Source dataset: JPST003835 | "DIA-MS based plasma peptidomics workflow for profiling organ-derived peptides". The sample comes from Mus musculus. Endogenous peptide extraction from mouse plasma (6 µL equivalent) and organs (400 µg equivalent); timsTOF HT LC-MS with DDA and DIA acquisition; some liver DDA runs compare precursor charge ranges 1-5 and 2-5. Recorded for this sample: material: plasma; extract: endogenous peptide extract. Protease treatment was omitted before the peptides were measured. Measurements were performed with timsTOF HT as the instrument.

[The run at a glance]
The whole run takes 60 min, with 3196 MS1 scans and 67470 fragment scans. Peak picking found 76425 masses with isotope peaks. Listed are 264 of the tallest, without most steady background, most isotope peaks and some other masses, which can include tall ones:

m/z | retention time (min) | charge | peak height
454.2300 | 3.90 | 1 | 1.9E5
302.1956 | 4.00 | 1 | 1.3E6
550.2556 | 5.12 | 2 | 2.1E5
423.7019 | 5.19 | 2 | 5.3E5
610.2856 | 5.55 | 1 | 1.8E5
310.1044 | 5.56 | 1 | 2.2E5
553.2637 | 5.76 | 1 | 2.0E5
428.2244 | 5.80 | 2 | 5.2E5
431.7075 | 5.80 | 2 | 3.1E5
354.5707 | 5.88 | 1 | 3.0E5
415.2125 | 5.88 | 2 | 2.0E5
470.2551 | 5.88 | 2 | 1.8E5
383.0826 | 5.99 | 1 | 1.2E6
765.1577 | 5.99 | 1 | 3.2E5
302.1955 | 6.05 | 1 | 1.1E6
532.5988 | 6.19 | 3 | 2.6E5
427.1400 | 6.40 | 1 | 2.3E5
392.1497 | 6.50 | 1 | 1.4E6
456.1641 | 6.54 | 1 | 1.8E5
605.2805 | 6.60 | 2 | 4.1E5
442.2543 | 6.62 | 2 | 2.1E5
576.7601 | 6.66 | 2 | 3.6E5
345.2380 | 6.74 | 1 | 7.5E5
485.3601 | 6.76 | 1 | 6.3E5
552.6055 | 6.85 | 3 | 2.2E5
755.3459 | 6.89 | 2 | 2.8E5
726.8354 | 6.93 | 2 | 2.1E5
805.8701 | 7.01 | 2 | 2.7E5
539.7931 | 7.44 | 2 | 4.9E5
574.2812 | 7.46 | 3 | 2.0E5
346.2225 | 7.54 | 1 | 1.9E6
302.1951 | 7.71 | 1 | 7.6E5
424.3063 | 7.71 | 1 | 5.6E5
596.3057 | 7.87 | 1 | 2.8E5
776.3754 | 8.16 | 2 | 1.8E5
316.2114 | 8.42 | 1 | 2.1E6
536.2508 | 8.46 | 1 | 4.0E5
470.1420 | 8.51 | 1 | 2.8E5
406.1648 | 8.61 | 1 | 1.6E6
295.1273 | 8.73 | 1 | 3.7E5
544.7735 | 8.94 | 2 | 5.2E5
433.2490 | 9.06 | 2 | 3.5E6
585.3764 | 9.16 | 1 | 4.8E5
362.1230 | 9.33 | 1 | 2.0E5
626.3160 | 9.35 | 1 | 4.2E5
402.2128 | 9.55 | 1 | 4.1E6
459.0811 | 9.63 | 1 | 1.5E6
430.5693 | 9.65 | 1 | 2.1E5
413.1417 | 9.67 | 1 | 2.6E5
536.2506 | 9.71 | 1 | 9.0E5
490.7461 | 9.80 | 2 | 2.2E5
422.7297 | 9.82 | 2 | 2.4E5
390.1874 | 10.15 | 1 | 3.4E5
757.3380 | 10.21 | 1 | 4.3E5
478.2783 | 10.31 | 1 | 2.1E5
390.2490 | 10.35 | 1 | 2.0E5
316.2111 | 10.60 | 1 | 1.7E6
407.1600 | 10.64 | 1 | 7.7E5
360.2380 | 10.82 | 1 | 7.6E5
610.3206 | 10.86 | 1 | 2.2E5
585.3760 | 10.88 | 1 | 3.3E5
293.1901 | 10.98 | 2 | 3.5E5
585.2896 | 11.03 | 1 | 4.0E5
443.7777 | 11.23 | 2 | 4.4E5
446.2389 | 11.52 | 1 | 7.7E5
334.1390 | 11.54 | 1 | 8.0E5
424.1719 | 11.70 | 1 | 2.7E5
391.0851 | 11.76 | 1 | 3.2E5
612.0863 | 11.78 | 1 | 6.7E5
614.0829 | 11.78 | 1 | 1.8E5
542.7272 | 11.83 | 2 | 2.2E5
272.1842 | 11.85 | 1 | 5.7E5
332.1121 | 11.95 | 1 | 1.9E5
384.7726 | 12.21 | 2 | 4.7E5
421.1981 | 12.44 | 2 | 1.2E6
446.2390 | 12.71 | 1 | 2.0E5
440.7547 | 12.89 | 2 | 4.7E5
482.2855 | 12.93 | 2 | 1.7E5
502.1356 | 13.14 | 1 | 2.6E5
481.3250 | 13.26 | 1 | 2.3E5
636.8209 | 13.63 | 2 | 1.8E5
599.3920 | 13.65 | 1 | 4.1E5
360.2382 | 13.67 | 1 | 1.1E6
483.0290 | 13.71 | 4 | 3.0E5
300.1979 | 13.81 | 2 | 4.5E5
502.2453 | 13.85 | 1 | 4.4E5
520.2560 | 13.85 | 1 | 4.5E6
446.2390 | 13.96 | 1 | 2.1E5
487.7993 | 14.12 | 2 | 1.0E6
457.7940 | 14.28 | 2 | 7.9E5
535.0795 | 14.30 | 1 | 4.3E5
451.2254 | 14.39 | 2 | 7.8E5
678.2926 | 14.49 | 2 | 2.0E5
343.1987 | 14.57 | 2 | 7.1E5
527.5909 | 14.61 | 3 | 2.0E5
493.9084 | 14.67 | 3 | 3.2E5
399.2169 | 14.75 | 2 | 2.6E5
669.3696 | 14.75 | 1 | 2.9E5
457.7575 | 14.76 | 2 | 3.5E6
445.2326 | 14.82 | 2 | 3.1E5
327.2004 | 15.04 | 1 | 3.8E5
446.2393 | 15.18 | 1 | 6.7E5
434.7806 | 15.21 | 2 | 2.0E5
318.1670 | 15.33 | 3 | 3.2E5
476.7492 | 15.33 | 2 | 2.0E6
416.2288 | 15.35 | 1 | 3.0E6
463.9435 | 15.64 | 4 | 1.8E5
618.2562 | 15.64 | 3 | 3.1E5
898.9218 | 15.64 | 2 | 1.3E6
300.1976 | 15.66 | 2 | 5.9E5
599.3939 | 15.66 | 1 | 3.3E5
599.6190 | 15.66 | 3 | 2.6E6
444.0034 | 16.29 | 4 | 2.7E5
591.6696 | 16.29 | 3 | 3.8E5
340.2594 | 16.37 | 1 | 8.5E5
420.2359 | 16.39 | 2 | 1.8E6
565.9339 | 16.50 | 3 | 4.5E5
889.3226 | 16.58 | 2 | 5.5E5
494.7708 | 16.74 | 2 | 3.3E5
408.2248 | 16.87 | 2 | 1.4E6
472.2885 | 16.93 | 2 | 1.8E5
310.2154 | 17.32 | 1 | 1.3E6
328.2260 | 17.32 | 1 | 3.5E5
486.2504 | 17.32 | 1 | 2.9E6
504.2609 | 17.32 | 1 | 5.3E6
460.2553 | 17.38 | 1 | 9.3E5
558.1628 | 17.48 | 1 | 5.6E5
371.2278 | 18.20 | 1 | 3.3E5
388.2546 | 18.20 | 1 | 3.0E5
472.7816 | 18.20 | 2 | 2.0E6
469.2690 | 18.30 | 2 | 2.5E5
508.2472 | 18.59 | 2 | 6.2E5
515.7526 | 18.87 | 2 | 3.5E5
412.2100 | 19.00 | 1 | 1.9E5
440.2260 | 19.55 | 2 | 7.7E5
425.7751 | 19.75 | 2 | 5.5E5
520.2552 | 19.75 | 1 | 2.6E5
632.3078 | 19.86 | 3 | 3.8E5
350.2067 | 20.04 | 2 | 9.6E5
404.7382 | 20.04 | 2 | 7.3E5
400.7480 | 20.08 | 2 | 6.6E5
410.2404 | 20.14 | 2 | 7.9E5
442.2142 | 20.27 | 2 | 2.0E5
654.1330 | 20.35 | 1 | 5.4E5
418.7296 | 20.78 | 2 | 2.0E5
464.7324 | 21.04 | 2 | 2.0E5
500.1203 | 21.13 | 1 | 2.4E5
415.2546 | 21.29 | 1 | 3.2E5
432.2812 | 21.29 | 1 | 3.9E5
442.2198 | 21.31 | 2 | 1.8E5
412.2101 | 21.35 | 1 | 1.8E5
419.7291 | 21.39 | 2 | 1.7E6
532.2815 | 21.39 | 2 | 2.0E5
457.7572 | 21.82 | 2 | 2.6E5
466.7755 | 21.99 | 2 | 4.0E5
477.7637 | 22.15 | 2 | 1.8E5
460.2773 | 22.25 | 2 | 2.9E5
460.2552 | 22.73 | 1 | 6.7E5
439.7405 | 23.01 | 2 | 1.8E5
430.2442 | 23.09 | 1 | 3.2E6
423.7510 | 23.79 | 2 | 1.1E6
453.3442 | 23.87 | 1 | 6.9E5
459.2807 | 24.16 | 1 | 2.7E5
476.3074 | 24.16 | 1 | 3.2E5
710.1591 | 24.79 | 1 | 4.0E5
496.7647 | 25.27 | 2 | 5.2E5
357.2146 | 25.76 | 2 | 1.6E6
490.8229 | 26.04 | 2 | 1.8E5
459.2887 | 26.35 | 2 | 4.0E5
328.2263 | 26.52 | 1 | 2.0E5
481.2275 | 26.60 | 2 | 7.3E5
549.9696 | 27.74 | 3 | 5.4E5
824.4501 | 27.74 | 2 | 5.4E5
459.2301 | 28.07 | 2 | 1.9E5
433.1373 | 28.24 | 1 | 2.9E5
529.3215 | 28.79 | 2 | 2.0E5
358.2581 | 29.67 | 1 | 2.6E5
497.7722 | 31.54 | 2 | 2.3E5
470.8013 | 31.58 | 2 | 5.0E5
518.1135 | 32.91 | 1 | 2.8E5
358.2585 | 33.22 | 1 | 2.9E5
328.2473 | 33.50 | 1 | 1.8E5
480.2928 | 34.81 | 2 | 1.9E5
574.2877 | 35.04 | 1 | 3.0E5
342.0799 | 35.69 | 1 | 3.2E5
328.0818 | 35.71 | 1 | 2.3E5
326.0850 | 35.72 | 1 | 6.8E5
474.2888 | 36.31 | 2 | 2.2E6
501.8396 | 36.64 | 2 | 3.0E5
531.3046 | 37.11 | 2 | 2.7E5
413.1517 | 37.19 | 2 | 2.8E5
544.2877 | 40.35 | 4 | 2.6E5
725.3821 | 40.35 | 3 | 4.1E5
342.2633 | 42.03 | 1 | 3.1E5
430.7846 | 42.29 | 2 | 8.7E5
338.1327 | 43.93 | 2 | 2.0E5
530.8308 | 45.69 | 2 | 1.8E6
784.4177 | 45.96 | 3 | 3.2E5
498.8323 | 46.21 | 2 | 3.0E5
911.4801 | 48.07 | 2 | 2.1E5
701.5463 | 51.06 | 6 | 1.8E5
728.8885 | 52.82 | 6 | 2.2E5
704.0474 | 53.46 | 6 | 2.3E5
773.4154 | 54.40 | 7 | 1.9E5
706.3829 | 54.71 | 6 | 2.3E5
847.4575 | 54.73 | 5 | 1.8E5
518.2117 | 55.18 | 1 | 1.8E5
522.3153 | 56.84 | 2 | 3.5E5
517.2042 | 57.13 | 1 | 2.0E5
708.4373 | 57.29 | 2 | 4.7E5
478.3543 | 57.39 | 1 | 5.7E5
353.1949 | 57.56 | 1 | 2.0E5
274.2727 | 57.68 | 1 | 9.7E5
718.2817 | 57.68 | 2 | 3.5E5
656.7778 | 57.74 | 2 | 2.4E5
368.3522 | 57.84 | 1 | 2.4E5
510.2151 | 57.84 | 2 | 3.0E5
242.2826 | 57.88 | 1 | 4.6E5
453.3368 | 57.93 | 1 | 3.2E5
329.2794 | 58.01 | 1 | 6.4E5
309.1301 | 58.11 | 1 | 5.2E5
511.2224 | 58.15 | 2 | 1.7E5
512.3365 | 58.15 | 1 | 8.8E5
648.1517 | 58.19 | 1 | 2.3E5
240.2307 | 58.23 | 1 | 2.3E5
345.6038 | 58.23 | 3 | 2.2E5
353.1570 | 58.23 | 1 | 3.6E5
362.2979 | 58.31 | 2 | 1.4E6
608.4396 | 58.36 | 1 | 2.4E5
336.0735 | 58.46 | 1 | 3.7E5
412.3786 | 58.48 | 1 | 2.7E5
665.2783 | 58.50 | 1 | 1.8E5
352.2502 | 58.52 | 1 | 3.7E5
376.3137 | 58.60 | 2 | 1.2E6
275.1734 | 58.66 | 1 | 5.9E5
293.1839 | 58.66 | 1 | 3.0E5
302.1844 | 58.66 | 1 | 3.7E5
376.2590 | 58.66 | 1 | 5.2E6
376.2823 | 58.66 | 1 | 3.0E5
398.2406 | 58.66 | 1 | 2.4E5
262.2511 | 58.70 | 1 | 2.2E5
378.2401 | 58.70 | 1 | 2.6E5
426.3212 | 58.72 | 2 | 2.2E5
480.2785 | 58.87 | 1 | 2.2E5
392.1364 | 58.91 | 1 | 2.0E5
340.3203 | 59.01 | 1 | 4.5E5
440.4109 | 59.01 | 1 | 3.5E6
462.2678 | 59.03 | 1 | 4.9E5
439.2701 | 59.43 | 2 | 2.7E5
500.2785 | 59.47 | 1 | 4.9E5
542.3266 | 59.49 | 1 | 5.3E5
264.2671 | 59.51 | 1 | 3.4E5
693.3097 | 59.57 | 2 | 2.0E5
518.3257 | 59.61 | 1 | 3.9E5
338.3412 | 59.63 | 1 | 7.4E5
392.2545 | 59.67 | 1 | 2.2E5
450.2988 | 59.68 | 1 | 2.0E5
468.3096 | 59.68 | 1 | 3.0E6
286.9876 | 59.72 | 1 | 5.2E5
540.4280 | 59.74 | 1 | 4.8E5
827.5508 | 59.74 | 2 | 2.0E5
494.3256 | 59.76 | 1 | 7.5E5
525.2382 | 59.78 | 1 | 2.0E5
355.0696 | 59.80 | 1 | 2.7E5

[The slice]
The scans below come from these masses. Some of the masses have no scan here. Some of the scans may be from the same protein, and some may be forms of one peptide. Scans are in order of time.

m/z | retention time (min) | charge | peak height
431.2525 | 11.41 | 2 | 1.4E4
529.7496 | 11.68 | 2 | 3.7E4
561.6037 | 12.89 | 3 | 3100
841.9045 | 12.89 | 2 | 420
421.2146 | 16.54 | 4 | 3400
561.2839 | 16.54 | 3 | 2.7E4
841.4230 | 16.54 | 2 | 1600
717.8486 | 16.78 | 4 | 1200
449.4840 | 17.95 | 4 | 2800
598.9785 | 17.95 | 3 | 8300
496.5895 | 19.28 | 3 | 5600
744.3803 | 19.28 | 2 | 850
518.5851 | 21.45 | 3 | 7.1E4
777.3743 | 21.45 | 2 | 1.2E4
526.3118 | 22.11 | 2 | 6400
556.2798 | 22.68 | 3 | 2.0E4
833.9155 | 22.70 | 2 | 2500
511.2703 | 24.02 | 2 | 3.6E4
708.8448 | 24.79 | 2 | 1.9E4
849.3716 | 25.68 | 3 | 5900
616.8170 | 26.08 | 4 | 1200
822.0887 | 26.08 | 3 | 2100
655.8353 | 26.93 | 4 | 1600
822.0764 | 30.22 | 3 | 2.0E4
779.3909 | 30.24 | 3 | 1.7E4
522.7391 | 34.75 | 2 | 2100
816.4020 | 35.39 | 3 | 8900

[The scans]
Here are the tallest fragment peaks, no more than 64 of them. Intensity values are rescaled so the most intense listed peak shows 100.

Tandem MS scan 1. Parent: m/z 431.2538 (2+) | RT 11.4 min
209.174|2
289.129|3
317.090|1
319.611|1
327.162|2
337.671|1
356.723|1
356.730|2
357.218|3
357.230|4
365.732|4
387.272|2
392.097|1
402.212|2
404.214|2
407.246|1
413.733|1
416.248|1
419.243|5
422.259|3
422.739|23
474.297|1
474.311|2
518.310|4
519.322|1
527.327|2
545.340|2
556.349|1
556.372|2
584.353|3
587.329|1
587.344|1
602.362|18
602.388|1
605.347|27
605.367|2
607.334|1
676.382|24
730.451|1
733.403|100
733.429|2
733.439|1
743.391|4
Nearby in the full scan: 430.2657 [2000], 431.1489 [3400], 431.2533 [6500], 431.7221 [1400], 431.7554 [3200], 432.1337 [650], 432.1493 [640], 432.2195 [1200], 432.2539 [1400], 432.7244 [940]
Peak identities:
419.243 y3
518.310 y4
605.347 y5
676.382 y6
733.403 y7
556.349 b6
356.730 b7²⁺
289.129 y2-NH3
402.212 y3-NH3
587.329 y5-H2O
327.162 b4-NH3
422.739 p-NH3²⁺
Match: KGASVIRM
ID confidence: 98%

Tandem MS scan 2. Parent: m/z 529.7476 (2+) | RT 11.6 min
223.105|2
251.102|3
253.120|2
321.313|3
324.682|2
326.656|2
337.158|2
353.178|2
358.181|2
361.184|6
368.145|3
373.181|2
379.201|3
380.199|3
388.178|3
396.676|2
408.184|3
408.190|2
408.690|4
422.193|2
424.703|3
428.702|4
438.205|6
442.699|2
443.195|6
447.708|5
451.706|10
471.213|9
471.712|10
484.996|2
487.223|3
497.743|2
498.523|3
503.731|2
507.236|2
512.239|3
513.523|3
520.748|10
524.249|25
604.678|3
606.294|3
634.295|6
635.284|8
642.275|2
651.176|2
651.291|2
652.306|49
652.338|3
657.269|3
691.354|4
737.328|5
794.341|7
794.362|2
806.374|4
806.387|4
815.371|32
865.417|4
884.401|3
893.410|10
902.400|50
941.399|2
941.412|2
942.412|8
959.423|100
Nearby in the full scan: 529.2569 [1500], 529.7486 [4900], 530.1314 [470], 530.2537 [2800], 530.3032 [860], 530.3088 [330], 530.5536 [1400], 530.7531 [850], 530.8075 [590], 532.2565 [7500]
Peak identities:
253.120 y2
368.145 y3
524.249 y4
652.306 y5
326.656 y5²⁺
815.371 y6
408.190 y6²⁺
902.400 y7
451.706 y7²⁺
959.423 y8
691.354 b6
806.374 b7
893.410 b8
634.295 y5-H2O
635.284 y5-NH3
884.401 y7-H2O
442.699 y7-H2O²⁺
443.195 y7-NH3²⁺
941.412 y8-H2O
942.412 y8-NH3
471.213 y8-H2O²⁺
438.205 b8-H2O²⁺
865.417 a8
520.748 p-H2O²⁺
251.102 int SY
471.712 y8-H2O²⁺ isotope
Match: VGSYQRDSF
ID confidence: 99%

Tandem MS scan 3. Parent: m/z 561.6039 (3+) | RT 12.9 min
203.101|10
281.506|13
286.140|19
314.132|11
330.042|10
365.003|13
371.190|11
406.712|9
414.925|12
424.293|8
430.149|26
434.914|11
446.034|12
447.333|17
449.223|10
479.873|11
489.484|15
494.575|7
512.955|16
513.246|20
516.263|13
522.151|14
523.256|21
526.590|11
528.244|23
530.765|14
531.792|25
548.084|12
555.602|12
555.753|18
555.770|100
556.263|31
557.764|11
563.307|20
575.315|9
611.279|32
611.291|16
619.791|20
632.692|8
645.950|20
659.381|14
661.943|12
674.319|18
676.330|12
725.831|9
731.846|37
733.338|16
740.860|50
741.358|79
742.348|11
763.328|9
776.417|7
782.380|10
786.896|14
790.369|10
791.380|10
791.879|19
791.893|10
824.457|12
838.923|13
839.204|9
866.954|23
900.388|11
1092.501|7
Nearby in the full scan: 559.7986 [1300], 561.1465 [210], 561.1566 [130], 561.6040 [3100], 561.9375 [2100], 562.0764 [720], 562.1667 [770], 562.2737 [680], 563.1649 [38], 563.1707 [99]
Peak identities:
763.328 y7
900.388 y8
555.770 y10²⁺
619.791 y11²⁺
676.330 y12²⁺
740.860 y13²⁺
791.380 y14²⁺
203.101 b2
1092.501 y10-H2O
611.279 y11-NH3²⁺
731.846 y13-H2O²⁺
782.380 y14-H2O²⁺
314.132 b3-H2O
556.263 b5-NH3
555.602 p-H2O³⁺
741.358 y13²⁺ isotope
791.879 y14²⁺ isotope
Match: TTELQPLHGEESRAD
ID confidence: 99%

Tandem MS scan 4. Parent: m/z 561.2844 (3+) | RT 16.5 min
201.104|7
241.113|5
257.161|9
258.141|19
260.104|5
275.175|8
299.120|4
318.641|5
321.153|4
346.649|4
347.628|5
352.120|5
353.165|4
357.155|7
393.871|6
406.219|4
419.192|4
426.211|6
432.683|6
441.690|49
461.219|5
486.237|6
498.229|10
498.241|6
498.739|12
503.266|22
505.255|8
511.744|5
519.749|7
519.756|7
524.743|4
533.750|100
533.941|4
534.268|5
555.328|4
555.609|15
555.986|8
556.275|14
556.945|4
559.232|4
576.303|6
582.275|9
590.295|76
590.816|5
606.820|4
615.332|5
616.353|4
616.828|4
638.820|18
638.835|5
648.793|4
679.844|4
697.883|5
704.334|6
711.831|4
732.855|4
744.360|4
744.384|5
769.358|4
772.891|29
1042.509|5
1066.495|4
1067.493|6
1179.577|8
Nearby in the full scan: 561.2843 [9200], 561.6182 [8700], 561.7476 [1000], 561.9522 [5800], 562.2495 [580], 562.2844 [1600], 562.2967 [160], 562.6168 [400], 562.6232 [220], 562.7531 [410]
Peak identities:
275.175 y2
406.219 y3
503.266 y4
616.353 y5
615.332 y11²⁺
744.384 y13²⁺
772.891 y14²⁺
441.690 b8²⁺
498.229 b9²⁺
1066.495 b10
533.750 b10²⁺
1179.577 b11
590.295 b11²⁺
638.820 b12²⁺
704.334 b13²⁺
257.161 y2-H2O
258.141 y2-NH3
486.237 y4-NH3
606.820 y11-NH3²⁺
432.683 b8-H2O²⁺
524.743 b10-H2O²⁺
555.609 p-NH3³⁺
Match: HGEESRADIAIPMQK
ID confidence: 99%

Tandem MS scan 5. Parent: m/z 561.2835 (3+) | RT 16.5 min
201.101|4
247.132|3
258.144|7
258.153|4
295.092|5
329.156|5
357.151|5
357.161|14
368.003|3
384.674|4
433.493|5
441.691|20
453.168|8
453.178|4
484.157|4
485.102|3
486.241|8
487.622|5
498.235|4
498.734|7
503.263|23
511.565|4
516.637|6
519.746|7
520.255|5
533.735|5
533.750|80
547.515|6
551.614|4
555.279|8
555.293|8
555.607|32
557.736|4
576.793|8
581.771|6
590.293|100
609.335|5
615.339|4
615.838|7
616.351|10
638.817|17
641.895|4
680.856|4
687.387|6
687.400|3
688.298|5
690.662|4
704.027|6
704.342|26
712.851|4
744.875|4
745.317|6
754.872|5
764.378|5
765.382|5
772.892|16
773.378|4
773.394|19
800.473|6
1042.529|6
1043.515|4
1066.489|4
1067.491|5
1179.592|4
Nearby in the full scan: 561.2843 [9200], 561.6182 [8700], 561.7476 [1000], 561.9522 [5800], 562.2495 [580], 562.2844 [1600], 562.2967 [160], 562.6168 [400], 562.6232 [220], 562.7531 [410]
The same precursor as scan 4 and at about the same time. Shared peaks include scan 4's b11, b11²⁺, b12²⁺, b13²⁺, y4, y5, y11²⁺ and y14²⁺.
Peak identities:
503.263 y4
616.351 y5
687.387 y6
800.473 y7
615.339 y11²⁺
772.892 y14²⁺
453.178 b4
441.691 b8²⁺
498.235 b9²⁺
1066.489 b10
533.750 b10²⁺
1179.592 b11
590.293 b11²⁺
638.817 b12²⁺
704.342 b13²⁺
258.144 y2-NH3
486.241 y4-NH3
764.378 y14-NH3²⁺
581.771 b11-NH3²⁺
555.279 p-H2O³⁺
555.607 p-NH3³⁺
357.161 int PMQ
773.394 y14²⁺ isotope
1067.491 b10 isotope
Match: HGEESRADIAIPMQK
ID confidence: 99%

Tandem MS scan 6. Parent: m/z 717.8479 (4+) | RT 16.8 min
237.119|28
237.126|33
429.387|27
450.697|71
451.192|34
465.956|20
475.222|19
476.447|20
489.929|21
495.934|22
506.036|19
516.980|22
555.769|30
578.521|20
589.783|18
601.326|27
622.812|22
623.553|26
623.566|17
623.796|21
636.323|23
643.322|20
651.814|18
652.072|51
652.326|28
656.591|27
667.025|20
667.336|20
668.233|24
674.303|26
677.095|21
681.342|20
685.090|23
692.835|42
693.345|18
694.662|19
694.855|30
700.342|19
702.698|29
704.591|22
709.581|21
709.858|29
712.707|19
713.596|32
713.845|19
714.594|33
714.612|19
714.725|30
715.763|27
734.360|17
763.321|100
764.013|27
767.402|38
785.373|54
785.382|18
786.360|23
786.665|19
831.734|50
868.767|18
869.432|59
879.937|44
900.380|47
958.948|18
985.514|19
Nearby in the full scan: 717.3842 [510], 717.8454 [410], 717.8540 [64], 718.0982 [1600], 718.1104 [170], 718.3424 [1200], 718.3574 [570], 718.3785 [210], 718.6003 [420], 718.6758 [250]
Relative to scan 3, this peptide measures about 1185.57 Da heavier. Recurring here: that scan's y7, y8 and y10²⁺.
Peak identities:
763.321 y7
900.380 y8
450.697 y8²⁺
555.769 y10²⁺
785.373 y20³⁺
623.553 y21⁴⁺
868.767 y22³⁺
643.322 b5
879.937 b14²⁺
702.698 b17³⁺
667.336 y12-H2O²⁺
237.126 a2
713.596 p-NH3⁴⁺
713.845 p-NH3⁴⁺ isotope
Match: TYLHQQMRQTTELQPLHGEESRAD
ID confidence: 90%

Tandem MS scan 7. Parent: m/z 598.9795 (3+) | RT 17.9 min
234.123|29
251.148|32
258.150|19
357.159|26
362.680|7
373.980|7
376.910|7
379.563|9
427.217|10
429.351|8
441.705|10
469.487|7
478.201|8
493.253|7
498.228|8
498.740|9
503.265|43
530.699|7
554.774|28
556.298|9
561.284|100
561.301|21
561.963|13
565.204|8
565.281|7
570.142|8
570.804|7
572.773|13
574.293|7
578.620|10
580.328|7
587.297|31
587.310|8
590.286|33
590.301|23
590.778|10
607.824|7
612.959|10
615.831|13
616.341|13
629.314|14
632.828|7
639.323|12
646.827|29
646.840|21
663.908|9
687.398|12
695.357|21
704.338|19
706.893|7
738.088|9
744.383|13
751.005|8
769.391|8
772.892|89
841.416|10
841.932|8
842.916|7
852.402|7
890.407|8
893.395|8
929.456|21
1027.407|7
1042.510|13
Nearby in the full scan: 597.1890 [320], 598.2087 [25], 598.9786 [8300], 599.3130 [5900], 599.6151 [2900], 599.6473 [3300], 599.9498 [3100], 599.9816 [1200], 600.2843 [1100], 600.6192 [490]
Against scan 4, this peptide measures about 113.09 Da heavier. Shared peaks include that scan's y4, y5, y13²⁺ and y14²⁺. Moved by the same mass, divided by the ion's charge: scan 4's b8²⁺ to 498.228 (b9²⁺ here), b9²⁺ to 554.774 (b10²⁺ here), b10²⁺ to 590.286 (b11²⁺ here), b11²⁺ to 646.827 (b12²⁺ here), b12²⁺ to 695.357 (b13²⁺ here).
Peak identities:
503.265 y4
616.341 y5
687.398 y6
744.383 y13²⁺
772.892 y14²⁺
841.416 y15²⁺
251.148 b2
498.228 b9²⁺
554.774 b10²⁺
590.286 b11²⁺
646.827 b12²⁺
695.357 b13²⁺
258.150 y2-NH3
357.159 int PMQ
Match: LHGEESRADIAIPMQK
ID confidence: 99%

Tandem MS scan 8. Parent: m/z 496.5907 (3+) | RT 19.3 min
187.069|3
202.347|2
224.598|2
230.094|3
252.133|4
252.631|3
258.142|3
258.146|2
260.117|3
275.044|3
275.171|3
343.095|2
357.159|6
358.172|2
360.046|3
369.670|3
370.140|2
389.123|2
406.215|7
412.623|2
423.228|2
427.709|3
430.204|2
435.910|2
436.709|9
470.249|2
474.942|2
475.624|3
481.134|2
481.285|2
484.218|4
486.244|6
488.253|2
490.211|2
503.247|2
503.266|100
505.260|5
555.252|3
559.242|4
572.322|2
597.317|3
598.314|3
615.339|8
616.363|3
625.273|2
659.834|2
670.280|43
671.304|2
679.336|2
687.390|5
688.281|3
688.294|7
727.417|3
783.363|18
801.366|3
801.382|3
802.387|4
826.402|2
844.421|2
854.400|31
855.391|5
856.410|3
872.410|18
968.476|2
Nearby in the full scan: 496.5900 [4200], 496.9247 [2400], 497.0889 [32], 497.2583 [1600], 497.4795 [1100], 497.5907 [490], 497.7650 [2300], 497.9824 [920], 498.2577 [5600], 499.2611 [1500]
Relative to scan 5, the neutral mass is about 194.08 Da lighter. Shared peaks include that scan's y4, y6 and y11²⁺. Shifted by that mass, divided by the ion's charge: that scan's b10 to 872.410 (b8 here), b10²⁺ to 436.709 (b8²⁺ here).
Peak identities:
275.171 y2
406.215 y3
503.266 y4
252.133 y4²⁺
687.390 y6
615.339 y11²⁺
688.294 b6
801.366 b7
872.410 b8
436.709 b8²⁺
258.146 y2-NH3
486.244 y4-NH3
484.218 b4-H2O
555.252 b5-H2O
670.280 b6-H2O
783.363 b7-H2O
854.400 b8-H2O
855.391 b8-NH3
427.709 b8-H2O²⁺
968.476 b9-NH3
844.421 a8
357.159 int PMQ
430.204 int SRAD
Match: EESRADIAIPMQK
ID confidence: 99%

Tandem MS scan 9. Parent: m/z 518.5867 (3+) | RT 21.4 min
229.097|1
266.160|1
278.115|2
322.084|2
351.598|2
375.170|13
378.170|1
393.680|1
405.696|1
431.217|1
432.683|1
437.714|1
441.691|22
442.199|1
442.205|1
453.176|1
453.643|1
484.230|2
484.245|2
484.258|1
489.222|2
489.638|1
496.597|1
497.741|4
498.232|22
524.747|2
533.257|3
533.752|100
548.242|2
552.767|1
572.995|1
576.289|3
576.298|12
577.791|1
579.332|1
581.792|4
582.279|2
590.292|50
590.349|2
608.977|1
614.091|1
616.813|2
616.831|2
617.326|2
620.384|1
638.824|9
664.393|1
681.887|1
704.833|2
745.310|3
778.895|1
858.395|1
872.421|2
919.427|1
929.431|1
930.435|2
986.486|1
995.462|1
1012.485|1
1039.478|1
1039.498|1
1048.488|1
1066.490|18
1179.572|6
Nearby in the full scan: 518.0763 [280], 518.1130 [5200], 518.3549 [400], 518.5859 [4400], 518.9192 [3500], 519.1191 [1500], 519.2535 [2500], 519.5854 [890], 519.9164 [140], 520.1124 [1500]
Compared with scan 5, this peptide measures about 128.09 Da lighter. The peaks in common include that scan's b4, b8²⁺, b9²⁺, b10, b10²⁺, b11, b11²⁺ and b12²⁺. Moved by the same mass: scan 5's y4 to 375.170 (y3 here).
Peak identities:
278.115 y2
375.170 y3
453.176 b4
441.691 b8²⁺
995.462 b9
498.232 b9²⁺
1066.490 b10
533.752 b10²⁺
1179.572 b11
590.292 b11²⁺
638.824 b12²⁺
432.683 b8-H2O²⁺
489.222 b9-H2O²⁺
1048.488 b10-H2O
524.747 b10-H2O²⁺
Match: HGEESRADIAIPMQ
ID confidence: 90%

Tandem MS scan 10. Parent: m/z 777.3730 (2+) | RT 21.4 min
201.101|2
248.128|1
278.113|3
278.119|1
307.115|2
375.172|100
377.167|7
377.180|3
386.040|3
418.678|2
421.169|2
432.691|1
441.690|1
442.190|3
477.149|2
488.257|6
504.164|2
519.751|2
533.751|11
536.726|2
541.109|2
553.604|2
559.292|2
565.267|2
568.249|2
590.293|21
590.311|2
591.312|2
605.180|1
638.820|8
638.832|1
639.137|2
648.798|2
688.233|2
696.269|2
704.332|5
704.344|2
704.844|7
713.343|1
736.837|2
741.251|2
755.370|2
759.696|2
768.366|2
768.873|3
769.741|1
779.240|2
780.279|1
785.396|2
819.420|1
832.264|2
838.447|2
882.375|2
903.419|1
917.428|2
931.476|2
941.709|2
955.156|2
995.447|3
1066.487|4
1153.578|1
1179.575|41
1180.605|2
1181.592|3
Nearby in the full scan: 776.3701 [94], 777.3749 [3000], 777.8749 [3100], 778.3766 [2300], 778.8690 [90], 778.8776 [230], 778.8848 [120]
Same neutral mass as scan 9, at another charge and at about the same time. Recurring here: scan 9's b9, b10, b10²⁺, b11, b11²⁺, b12²⁺, y2 and y3.
Peak identities:
278.119 y2
375.172 y3
488.257 y4
559.292 y5
882.375 b8
441.690 b8²⁺
995.447 b9
1066.487 b10
533.751 b10²⁺
1179.575 b11
590.293 b11²⁺
638.820 b12²⁺
704.332 b13²⁺
432.691 b8-H2O²⁺
768.366 p-H2O²⁺
768.873 p-NH3²⁺
Match: HGEESRADIAIPMQ
ID confidence: 90%

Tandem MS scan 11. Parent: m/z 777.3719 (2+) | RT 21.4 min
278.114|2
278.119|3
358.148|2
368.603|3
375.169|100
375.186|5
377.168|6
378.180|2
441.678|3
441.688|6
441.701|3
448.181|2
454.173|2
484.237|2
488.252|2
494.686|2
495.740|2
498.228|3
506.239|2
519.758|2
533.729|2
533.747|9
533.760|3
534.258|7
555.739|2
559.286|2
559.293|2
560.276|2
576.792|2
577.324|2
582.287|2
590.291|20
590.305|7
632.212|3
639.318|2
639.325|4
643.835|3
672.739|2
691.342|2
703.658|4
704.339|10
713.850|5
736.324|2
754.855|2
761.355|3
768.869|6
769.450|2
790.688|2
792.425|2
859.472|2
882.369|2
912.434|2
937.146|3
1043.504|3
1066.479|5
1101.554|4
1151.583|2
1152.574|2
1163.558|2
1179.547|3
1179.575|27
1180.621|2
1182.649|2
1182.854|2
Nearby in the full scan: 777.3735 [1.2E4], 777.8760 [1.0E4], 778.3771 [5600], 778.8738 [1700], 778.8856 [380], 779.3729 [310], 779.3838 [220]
Same precursor as scan 10 and at about the same time. The peaks in common include scan 10's b10²⁺, b11, b11²⁺, b13²⁺, y2, y3, y4 and y5.
Peak identities:
278.119 y2
375.169 y3
488.252 y4
559.293 y5
1101.554 y10
882.369 b8
441.688 b8²⁺
498.228 b9²⁺
1066.479 b10
533.747 b10²⁺
1179.575 b11
590.291 b11²⁺
704.339 b13²⁺
358.148 y3-NH3
1151.583 a11
768.869 p-NH3²⁺
Match: HGEESRADIAIPMQ
ID confidence: 99%

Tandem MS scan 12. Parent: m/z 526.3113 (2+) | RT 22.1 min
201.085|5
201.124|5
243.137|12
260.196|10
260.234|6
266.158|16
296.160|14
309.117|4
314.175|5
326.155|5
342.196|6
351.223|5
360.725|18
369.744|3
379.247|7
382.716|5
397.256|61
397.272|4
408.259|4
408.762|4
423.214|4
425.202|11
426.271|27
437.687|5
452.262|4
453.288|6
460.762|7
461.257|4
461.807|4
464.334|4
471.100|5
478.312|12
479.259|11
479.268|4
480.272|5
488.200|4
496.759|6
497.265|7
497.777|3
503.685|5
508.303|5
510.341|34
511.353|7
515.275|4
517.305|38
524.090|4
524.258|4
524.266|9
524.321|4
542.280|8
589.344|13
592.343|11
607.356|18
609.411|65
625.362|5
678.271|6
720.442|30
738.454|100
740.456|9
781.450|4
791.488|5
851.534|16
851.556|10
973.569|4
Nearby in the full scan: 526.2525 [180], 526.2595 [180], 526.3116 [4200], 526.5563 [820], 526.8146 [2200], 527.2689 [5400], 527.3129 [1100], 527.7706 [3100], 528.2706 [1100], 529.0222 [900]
Peak identities:
260.196 y2
397.256 y3
510.341 y4
609.411 y5
738.454 y6
851.534 y7
426.271 y7²⁺
201.085 b2
314.175 b3
542.280 b5
460.762 b8²⁺
379.247 y3-H2O
720.442 y6-H2O
360.725 y6-H2O²⁺
296.160 b3-H2O
425.202 b4-H2O
524.266 b5-H2O
517.305 p-H2O²⁺
478.312 int VIHK
479.259 int EVIH
Match: EAIEVIHKL
ID confidence: 99%

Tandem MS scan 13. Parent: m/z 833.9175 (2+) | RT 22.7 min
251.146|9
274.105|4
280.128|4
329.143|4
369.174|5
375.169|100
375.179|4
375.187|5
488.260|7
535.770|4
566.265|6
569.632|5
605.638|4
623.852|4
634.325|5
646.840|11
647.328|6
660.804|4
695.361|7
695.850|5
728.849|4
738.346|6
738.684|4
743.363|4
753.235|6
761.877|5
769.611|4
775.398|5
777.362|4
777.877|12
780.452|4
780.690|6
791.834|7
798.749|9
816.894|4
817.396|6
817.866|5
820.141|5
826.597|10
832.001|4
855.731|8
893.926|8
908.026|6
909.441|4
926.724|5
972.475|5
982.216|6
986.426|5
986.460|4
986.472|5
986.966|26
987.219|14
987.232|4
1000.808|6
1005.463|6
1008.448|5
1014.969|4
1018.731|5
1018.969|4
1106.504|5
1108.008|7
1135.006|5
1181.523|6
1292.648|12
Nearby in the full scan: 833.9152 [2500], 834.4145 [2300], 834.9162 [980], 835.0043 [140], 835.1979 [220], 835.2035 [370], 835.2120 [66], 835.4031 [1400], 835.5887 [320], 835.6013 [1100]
Relative to scan 9, the neutral mass is about 113.08 Da heavier. The peaks in common include that scan's y3. Shifted by that mass, divided by the ion's charge: scan 9's b4 to 566.265 (b5 here), b11 to 1292.648 (b12 here), b11²⁺ to 646.840 (b12²⁺ here), b12²⁺ to 695.361 (b13²⁺ here).
Peak identities:
375.169 y3
488.260 y4
777.362 y14²⁺
251.146 b2
566.265 b5
1292.648 b12
646.840 b12²⁺
695.361 b13²⁺
Match: LHGEESRADIAIPMQ
ID confidence: 90%

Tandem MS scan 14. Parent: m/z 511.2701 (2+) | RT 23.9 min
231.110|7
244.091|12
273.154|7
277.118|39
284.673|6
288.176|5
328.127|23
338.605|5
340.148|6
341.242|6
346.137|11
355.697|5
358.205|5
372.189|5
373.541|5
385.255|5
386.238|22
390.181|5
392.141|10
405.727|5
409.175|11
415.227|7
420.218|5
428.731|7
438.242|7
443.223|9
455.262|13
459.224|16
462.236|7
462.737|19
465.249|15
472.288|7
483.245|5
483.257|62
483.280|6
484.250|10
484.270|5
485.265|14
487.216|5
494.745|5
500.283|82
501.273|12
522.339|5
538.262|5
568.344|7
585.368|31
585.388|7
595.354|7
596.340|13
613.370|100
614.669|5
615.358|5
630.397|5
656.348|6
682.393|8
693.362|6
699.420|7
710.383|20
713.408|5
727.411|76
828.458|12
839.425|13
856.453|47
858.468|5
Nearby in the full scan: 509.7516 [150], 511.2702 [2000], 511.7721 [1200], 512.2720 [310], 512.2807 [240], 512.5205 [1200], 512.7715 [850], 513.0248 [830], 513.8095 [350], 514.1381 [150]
Peak identities:
409.175 y3
273.154 b3
386.238 b4
500.283 b5
613.370 b6
727.411 b7
856.453 b8
428.731 b8²⁺
277.118 y2-H2O
392.141 y3-NH3
483.257 b5-NH3
595.354 b6-H2O
596.340 b6-NH3
710.383 b7-NH3
355.697 b7-NH3²⁺
839.425 b8-NH3
420.218 b8-NH3²⁺
472.288 a5
585.368 a6
699.420 a7
828.458 a8
244.091 int NE
372.189 int GSLN
455.262 int LNIN
Match: KGSLNINEF
ID confidence: 99%

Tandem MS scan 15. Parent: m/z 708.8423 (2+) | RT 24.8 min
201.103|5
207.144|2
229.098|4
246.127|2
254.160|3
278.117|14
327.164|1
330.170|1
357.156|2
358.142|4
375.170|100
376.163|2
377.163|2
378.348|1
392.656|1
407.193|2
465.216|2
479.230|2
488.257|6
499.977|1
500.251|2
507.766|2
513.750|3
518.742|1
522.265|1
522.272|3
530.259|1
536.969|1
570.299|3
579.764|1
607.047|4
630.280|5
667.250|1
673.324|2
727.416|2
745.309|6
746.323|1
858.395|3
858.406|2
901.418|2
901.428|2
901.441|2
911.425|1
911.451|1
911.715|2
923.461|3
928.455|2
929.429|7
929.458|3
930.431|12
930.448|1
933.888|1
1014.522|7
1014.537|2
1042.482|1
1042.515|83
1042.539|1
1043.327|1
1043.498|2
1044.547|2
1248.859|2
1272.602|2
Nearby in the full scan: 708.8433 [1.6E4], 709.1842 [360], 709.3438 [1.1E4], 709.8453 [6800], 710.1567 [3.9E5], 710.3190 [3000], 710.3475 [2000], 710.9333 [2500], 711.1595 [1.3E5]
Relative to scan 11, this peptide measures about 137.06 Da lighter. Recurring here: that scan's y2, y3 and y4. Shifted by that mass, divided by the ion's charge: that scan's b8 to 745.309 (b7 here), b10 to 929.429 (b9 here), b10²⁺ to 465.216 (b9²⁺ here), b11 to 1042.515 (b10 here).
Peak identities:
278.117 y2
375.170 y3
488.257 y4
1014.537 y9
507.766 y9²⁺
630.280 b6
745.309 b7
858.395 b8
929.429 b9
465.216 b9²⁺
1042.515 b10
357.156 y3-H2O
358.142 y3-NH3
911.425 b9-H2O
901.441 a9
1014.522 a10
201.103 int PM-CO
229.098 int PM
Match: GEESRADIAIPMQ
ID confidence: 99%

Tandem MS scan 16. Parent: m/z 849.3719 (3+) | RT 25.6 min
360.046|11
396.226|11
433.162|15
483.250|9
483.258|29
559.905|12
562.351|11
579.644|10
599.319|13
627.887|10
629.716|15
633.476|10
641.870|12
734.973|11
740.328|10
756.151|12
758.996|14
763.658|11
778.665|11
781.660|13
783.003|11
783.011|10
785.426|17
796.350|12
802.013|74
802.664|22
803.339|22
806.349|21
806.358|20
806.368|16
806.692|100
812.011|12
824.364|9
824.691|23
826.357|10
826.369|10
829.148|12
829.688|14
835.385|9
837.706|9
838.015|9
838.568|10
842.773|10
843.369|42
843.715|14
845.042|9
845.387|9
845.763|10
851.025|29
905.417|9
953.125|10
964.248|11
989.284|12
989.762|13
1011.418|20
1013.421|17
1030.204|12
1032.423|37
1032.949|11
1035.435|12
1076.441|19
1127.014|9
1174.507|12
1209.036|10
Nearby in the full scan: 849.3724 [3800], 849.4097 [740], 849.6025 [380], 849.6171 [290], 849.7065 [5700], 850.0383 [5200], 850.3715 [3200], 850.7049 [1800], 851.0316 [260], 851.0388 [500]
Peak identities: none made
Match: not identified

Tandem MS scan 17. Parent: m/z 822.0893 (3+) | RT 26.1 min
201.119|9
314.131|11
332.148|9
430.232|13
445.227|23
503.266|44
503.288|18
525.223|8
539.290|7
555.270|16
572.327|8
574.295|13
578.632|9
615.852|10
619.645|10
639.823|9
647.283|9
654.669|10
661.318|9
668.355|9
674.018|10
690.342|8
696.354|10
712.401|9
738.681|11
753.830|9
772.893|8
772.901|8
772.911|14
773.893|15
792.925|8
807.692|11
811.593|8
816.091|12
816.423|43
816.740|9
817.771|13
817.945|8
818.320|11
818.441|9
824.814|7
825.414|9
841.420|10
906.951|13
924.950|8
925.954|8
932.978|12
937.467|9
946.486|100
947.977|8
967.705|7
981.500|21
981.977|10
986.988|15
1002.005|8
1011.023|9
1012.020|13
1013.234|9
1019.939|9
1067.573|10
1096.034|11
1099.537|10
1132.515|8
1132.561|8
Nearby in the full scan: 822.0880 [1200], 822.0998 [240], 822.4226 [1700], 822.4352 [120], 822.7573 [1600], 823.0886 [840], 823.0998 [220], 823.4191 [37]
Compared with scan 7, the neutral mass is about 669.33 Da heavier. Recurring here: scan 7's y4, y14²⁺ and y15²⁺. Shifted by that mass, divided by the ion's charge: scan 7's b11²⁺ to 924.950 (b17²⁺ here), b12²⁺ to 981.500 (b18²⁺ here).
Peak identities:
503.266 y4
772.893 y14²⁺
841.420 y15²⁺
946.486 y17²⁺
332.148 b3
445.227 b4
924.950 b17²⁺
981.500 b18²⁺
937.467 y17-H2O²⁺
1002.005 y18-NH3²⁺
314.131 b3-H2O
555.270 b5-H2O
816.091 p-H2O³⁺
816.423 p-NH3³⁺
Match: TTELQPLHGEESRADIAIPMQK
ID confidence: 90%

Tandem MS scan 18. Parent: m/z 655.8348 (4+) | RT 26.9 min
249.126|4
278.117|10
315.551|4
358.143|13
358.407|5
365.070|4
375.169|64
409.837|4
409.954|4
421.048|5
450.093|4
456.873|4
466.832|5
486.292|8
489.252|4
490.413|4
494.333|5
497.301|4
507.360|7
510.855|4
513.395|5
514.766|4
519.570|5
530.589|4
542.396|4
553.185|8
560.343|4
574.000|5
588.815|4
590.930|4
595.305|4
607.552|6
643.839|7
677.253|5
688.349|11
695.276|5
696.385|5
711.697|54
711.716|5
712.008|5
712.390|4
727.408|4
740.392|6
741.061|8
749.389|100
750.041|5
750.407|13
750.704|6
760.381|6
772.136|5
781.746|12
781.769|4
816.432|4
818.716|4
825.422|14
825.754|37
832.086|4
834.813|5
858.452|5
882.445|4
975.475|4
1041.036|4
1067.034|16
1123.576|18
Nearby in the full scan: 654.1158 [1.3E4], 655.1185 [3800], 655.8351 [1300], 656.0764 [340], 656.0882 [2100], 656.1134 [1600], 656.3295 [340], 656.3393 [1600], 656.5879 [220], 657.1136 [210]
Compared with scan 9, this peptide measures about 1066.57 Da heavier. Shared peaks include scan 9's y2 and y3. Shifted by that mass, divided by the ion's charge: scan 9's b10²⁺ to 1067.034 (b19²⁺ here), b11²⁺ to 1123.576 (b20²⁺ here).
Peak identities:
278.117 y2
375.169 y3
858.452 y8
882.445 y16²⁺
760.381 b13²⁺
1067.034 b19²⁺
711.697 b19³⁺
1123.576 b20²⁺
749.389 b20³⁺
781.746 b21³⁺
825.422 b22³⁺
358.143 y3-NH3
825.754 b22³⁺ isotope
Match: RQTTELQPLHGEESRADIAIPMQ
ID confidence: 90%

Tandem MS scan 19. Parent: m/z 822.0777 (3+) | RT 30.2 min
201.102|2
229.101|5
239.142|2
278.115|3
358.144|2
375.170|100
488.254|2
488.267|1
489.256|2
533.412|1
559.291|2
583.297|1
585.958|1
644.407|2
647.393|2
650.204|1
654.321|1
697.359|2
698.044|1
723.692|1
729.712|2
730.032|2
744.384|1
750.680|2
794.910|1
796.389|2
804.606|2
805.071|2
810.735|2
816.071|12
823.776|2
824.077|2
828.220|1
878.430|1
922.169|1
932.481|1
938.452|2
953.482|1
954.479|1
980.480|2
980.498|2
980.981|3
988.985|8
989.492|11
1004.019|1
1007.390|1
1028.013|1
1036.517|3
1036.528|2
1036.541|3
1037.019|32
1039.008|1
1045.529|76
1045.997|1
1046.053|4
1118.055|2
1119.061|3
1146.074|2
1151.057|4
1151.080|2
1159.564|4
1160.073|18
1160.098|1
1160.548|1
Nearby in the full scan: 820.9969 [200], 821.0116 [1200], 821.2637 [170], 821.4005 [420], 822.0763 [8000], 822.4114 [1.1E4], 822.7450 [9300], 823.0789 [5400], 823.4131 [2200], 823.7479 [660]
Compared with scan 18, the neutral mass is about 156.10 Da lighter. Recurring here: that scan's y2 and y3. Shifted by that mass, divided by the ion's charge: scan 18's b19²⁺ to 988.985 (b18²⁺ here), b20²⁺ to 1045.529 (b19²⁺ here).
Peak identities:
278.115 y2
375.170 y3
488.254 y4
559.291 y5
1118.055 y20²⁺
988.985 b18²⁺
1045.529 b19²⁺
1159.564 b21²⁺
358.144 y3-NH3
1160.073 y21-NH3²⁺
980.480 b18-NH3²⁺
1036.528 b19-H2O²⁺
1037.019 b19-NH3²⁺
1151.057 b21-NH3²⁺
816.071 p-H2O³⁺
229.101 int PM
980.981 b18-NH3²⁺ isotope
989.492 b18²⁺ isotope
Match: QTTELQPLHGEESRADIAIPMQ
ID confidence: 90%

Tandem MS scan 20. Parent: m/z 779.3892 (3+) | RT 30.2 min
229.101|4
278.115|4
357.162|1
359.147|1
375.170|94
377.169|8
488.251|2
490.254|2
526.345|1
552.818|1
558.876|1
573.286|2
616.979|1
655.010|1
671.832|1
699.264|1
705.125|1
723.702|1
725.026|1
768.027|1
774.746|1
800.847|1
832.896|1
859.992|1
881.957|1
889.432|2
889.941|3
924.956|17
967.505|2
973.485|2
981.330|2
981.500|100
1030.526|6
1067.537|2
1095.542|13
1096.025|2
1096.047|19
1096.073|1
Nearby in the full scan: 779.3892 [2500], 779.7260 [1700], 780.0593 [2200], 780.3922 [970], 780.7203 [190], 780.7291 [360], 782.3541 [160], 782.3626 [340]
Compared with scan 19, the neutral mass is about 128.07 Da lighter. Recurring here: scan 19's y2, y3 and y4. Shifted by that mass, divided by the ion's charge: scan 19's b18²⁺ to 924.956 (b17²⁺ here), b19²⁺ to 981.500 (b18²⁺ here), b21²⁺ to 1095.542 (b20²⁺ here).
Peak identities:
278.115 y2
375.170 y3
488.251 y4
1067.537 y19²⁺
573.286 b5
832.896 b15²⁺
889.432 b16²⁺
924.956 b17²⁺
981.500 b18²⁺
1095.542 b20²⁺
229.101 int PM
889.941 b16²⁺ isotope
1096.047 b20²⁺ isotope
Match: TTELQPLHGEESRADIAIPMQ
ID confidence: 90%

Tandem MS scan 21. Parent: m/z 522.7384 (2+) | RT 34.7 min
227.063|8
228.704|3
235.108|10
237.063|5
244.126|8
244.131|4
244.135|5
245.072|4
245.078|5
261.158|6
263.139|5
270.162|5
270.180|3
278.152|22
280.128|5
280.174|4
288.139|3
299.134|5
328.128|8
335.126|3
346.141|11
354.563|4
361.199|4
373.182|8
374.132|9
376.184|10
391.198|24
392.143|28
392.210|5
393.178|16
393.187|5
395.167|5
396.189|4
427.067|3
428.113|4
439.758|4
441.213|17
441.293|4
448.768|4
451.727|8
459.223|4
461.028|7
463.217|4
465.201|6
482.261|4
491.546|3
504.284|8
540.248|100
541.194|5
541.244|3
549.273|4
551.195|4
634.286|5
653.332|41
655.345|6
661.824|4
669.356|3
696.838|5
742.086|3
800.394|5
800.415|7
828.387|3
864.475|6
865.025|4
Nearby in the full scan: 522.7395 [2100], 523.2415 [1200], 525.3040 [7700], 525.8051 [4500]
Peak identities:
278.152 y2
393.178 y3
540.248 y4
653.332 y5
800.394 y6
245.078 b2
392.143 b3
227.063 b2-H2O
374.132 b3-H2O
634.286 b5-H2O
244.126 int DK
261.158 int FL
376.184 int DFL
391.198 int FDK
Match: EDFLFDKM
ID confidence: 99%

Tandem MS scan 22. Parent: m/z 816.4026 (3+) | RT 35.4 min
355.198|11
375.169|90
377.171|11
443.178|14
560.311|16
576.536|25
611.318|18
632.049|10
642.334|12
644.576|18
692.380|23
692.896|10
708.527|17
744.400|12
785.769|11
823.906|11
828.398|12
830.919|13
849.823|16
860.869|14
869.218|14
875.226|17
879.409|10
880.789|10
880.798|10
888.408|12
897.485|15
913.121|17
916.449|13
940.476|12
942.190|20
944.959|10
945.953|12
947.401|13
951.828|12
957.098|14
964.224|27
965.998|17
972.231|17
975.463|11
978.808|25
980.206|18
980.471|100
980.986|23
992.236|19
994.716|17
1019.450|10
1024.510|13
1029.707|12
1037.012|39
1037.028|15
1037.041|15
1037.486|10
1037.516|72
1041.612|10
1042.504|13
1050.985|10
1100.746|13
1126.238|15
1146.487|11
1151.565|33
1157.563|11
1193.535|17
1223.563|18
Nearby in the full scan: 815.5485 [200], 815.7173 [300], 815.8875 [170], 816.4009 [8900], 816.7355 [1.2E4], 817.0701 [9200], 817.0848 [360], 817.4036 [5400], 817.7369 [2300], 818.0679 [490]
Against scan 19, this peptide measures about 17.03 Da lighter. Recurring here: that scan's y3. Moved by the same mass, divided by the ion's charge: scan 19's b18²⁺ to 980.471, b19²⁺ to 1037.012.
Peak identities:
375.169 y3
443.178 b4
888.408 b16²⁺
944.959 b17²⁺
980.471 b18²⁺
1037.012 b19²⁺
879.409 b16-H2O²⁺
Match: [Gln->pyro-Glu]-QTTELQPLHGEESRADIAIPMQ
ID confidence: 60%

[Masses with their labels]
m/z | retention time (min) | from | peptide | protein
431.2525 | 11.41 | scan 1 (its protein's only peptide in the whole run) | KGASVIRM | Anpep (or a close relative) (rests on one peptide)
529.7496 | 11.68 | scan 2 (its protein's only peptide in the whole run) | VGSYQRDSF | Psmb1 (rests on one peptide)
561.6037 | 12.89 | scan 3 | TTELQPLHGEESRAD | Hamp (or a close relative)
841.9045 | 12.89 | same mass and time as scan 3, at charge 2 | TTELQPLHGEESRAD | Hamp (or a close relative)
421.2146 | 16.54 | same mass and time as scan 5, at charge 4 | HGEESRADIAIPMQK | Hamp (or a close relative)
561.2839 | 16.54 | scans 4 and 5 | HGEESRADIAIPMQK | Hamp (or a close relative)
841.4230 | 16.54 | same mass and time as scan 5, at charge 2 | HGEESRADIAIPMQK | Hamp (or a close relative)
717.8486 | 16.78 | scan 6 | TYLHQQMRQTTELQPLHGEESRAD | Hamp
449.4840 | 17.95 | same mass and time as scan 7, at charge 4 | LHGEESRADIAIPMQK | Hamp (or a close relative)
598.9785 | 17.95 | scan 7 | LHGEESRADIAIPMQK | Hamp (or a close relative)
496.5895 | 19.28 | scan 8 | EESRADIAIPMQK | Hamp (or a close relative)
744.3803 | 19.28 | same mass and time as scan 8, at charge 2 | EESRADIAIPMQK | Hamp (or a close relative)
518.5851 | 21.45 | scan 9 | HGEESRADIAIPMQ | Hamp (or a close relative)
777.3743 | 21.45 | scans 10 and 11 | HGEESRADIAIPMQ | Hamp (or a close relative)
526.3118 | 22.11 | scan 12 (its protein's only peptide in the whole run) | EAIEVIHKL | Ncf1 (rests on one peptide)
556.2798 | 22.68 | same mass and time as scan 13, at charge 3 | LHGEESRADIAIPMQ | Hamp (or a close relative)
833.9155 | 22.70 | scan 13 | LHGEESRADIAIPMQ | Hamp (or a close relative)
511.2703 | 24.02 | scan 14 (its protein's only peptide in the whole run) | KGSLNINEF | S100a13 (rests on one peptide)
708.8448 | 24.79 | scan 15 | GEESRADIAIPMQ | Hamp (or a close relative)
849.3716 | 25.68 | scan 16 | unknown | -
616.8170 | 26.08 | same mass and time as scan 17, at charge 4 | TTELQPLHGEESRADIAIPMQK | Hamp (or a close relative)
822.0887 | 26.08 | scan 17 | TTELQPLHGEESRADIAIPMQK | Hamp (or a close relative)
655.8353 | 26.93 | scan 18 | RQTTELQPLHGEESRADIAIPMQ | Hamp (or a close relative)
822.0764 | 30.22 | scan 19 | QTTELQPLHGEESRADIAIPMQ | Hamp (or a close relative)
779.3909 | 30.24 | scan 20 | TTELQPLHGEESRADIAIPMQ | Hamp (or a close relative)
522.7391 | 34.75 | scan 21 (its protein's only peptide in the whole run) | EDFLFDKM | Meak7 (rests on one peptide)
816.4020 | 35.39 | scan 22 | [Gln->pyro-Glu]-QTTELQPLHGEESRADIAIPMQ (uncertain) | Hamp (or a close relative), if the peptide is right

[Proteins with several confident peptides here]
- Scans 3, 4, 5, 6, 7, 8, 9, 10, 11, 13, 15, 17, 18, 19 and 20: 12 peptides of Hepcidin (Hamp, Q9EQ21). These scans cover residues 24-54 of its 83 residues. 11 of the peptides could also come from a close relative. Scan 22 may belong here too.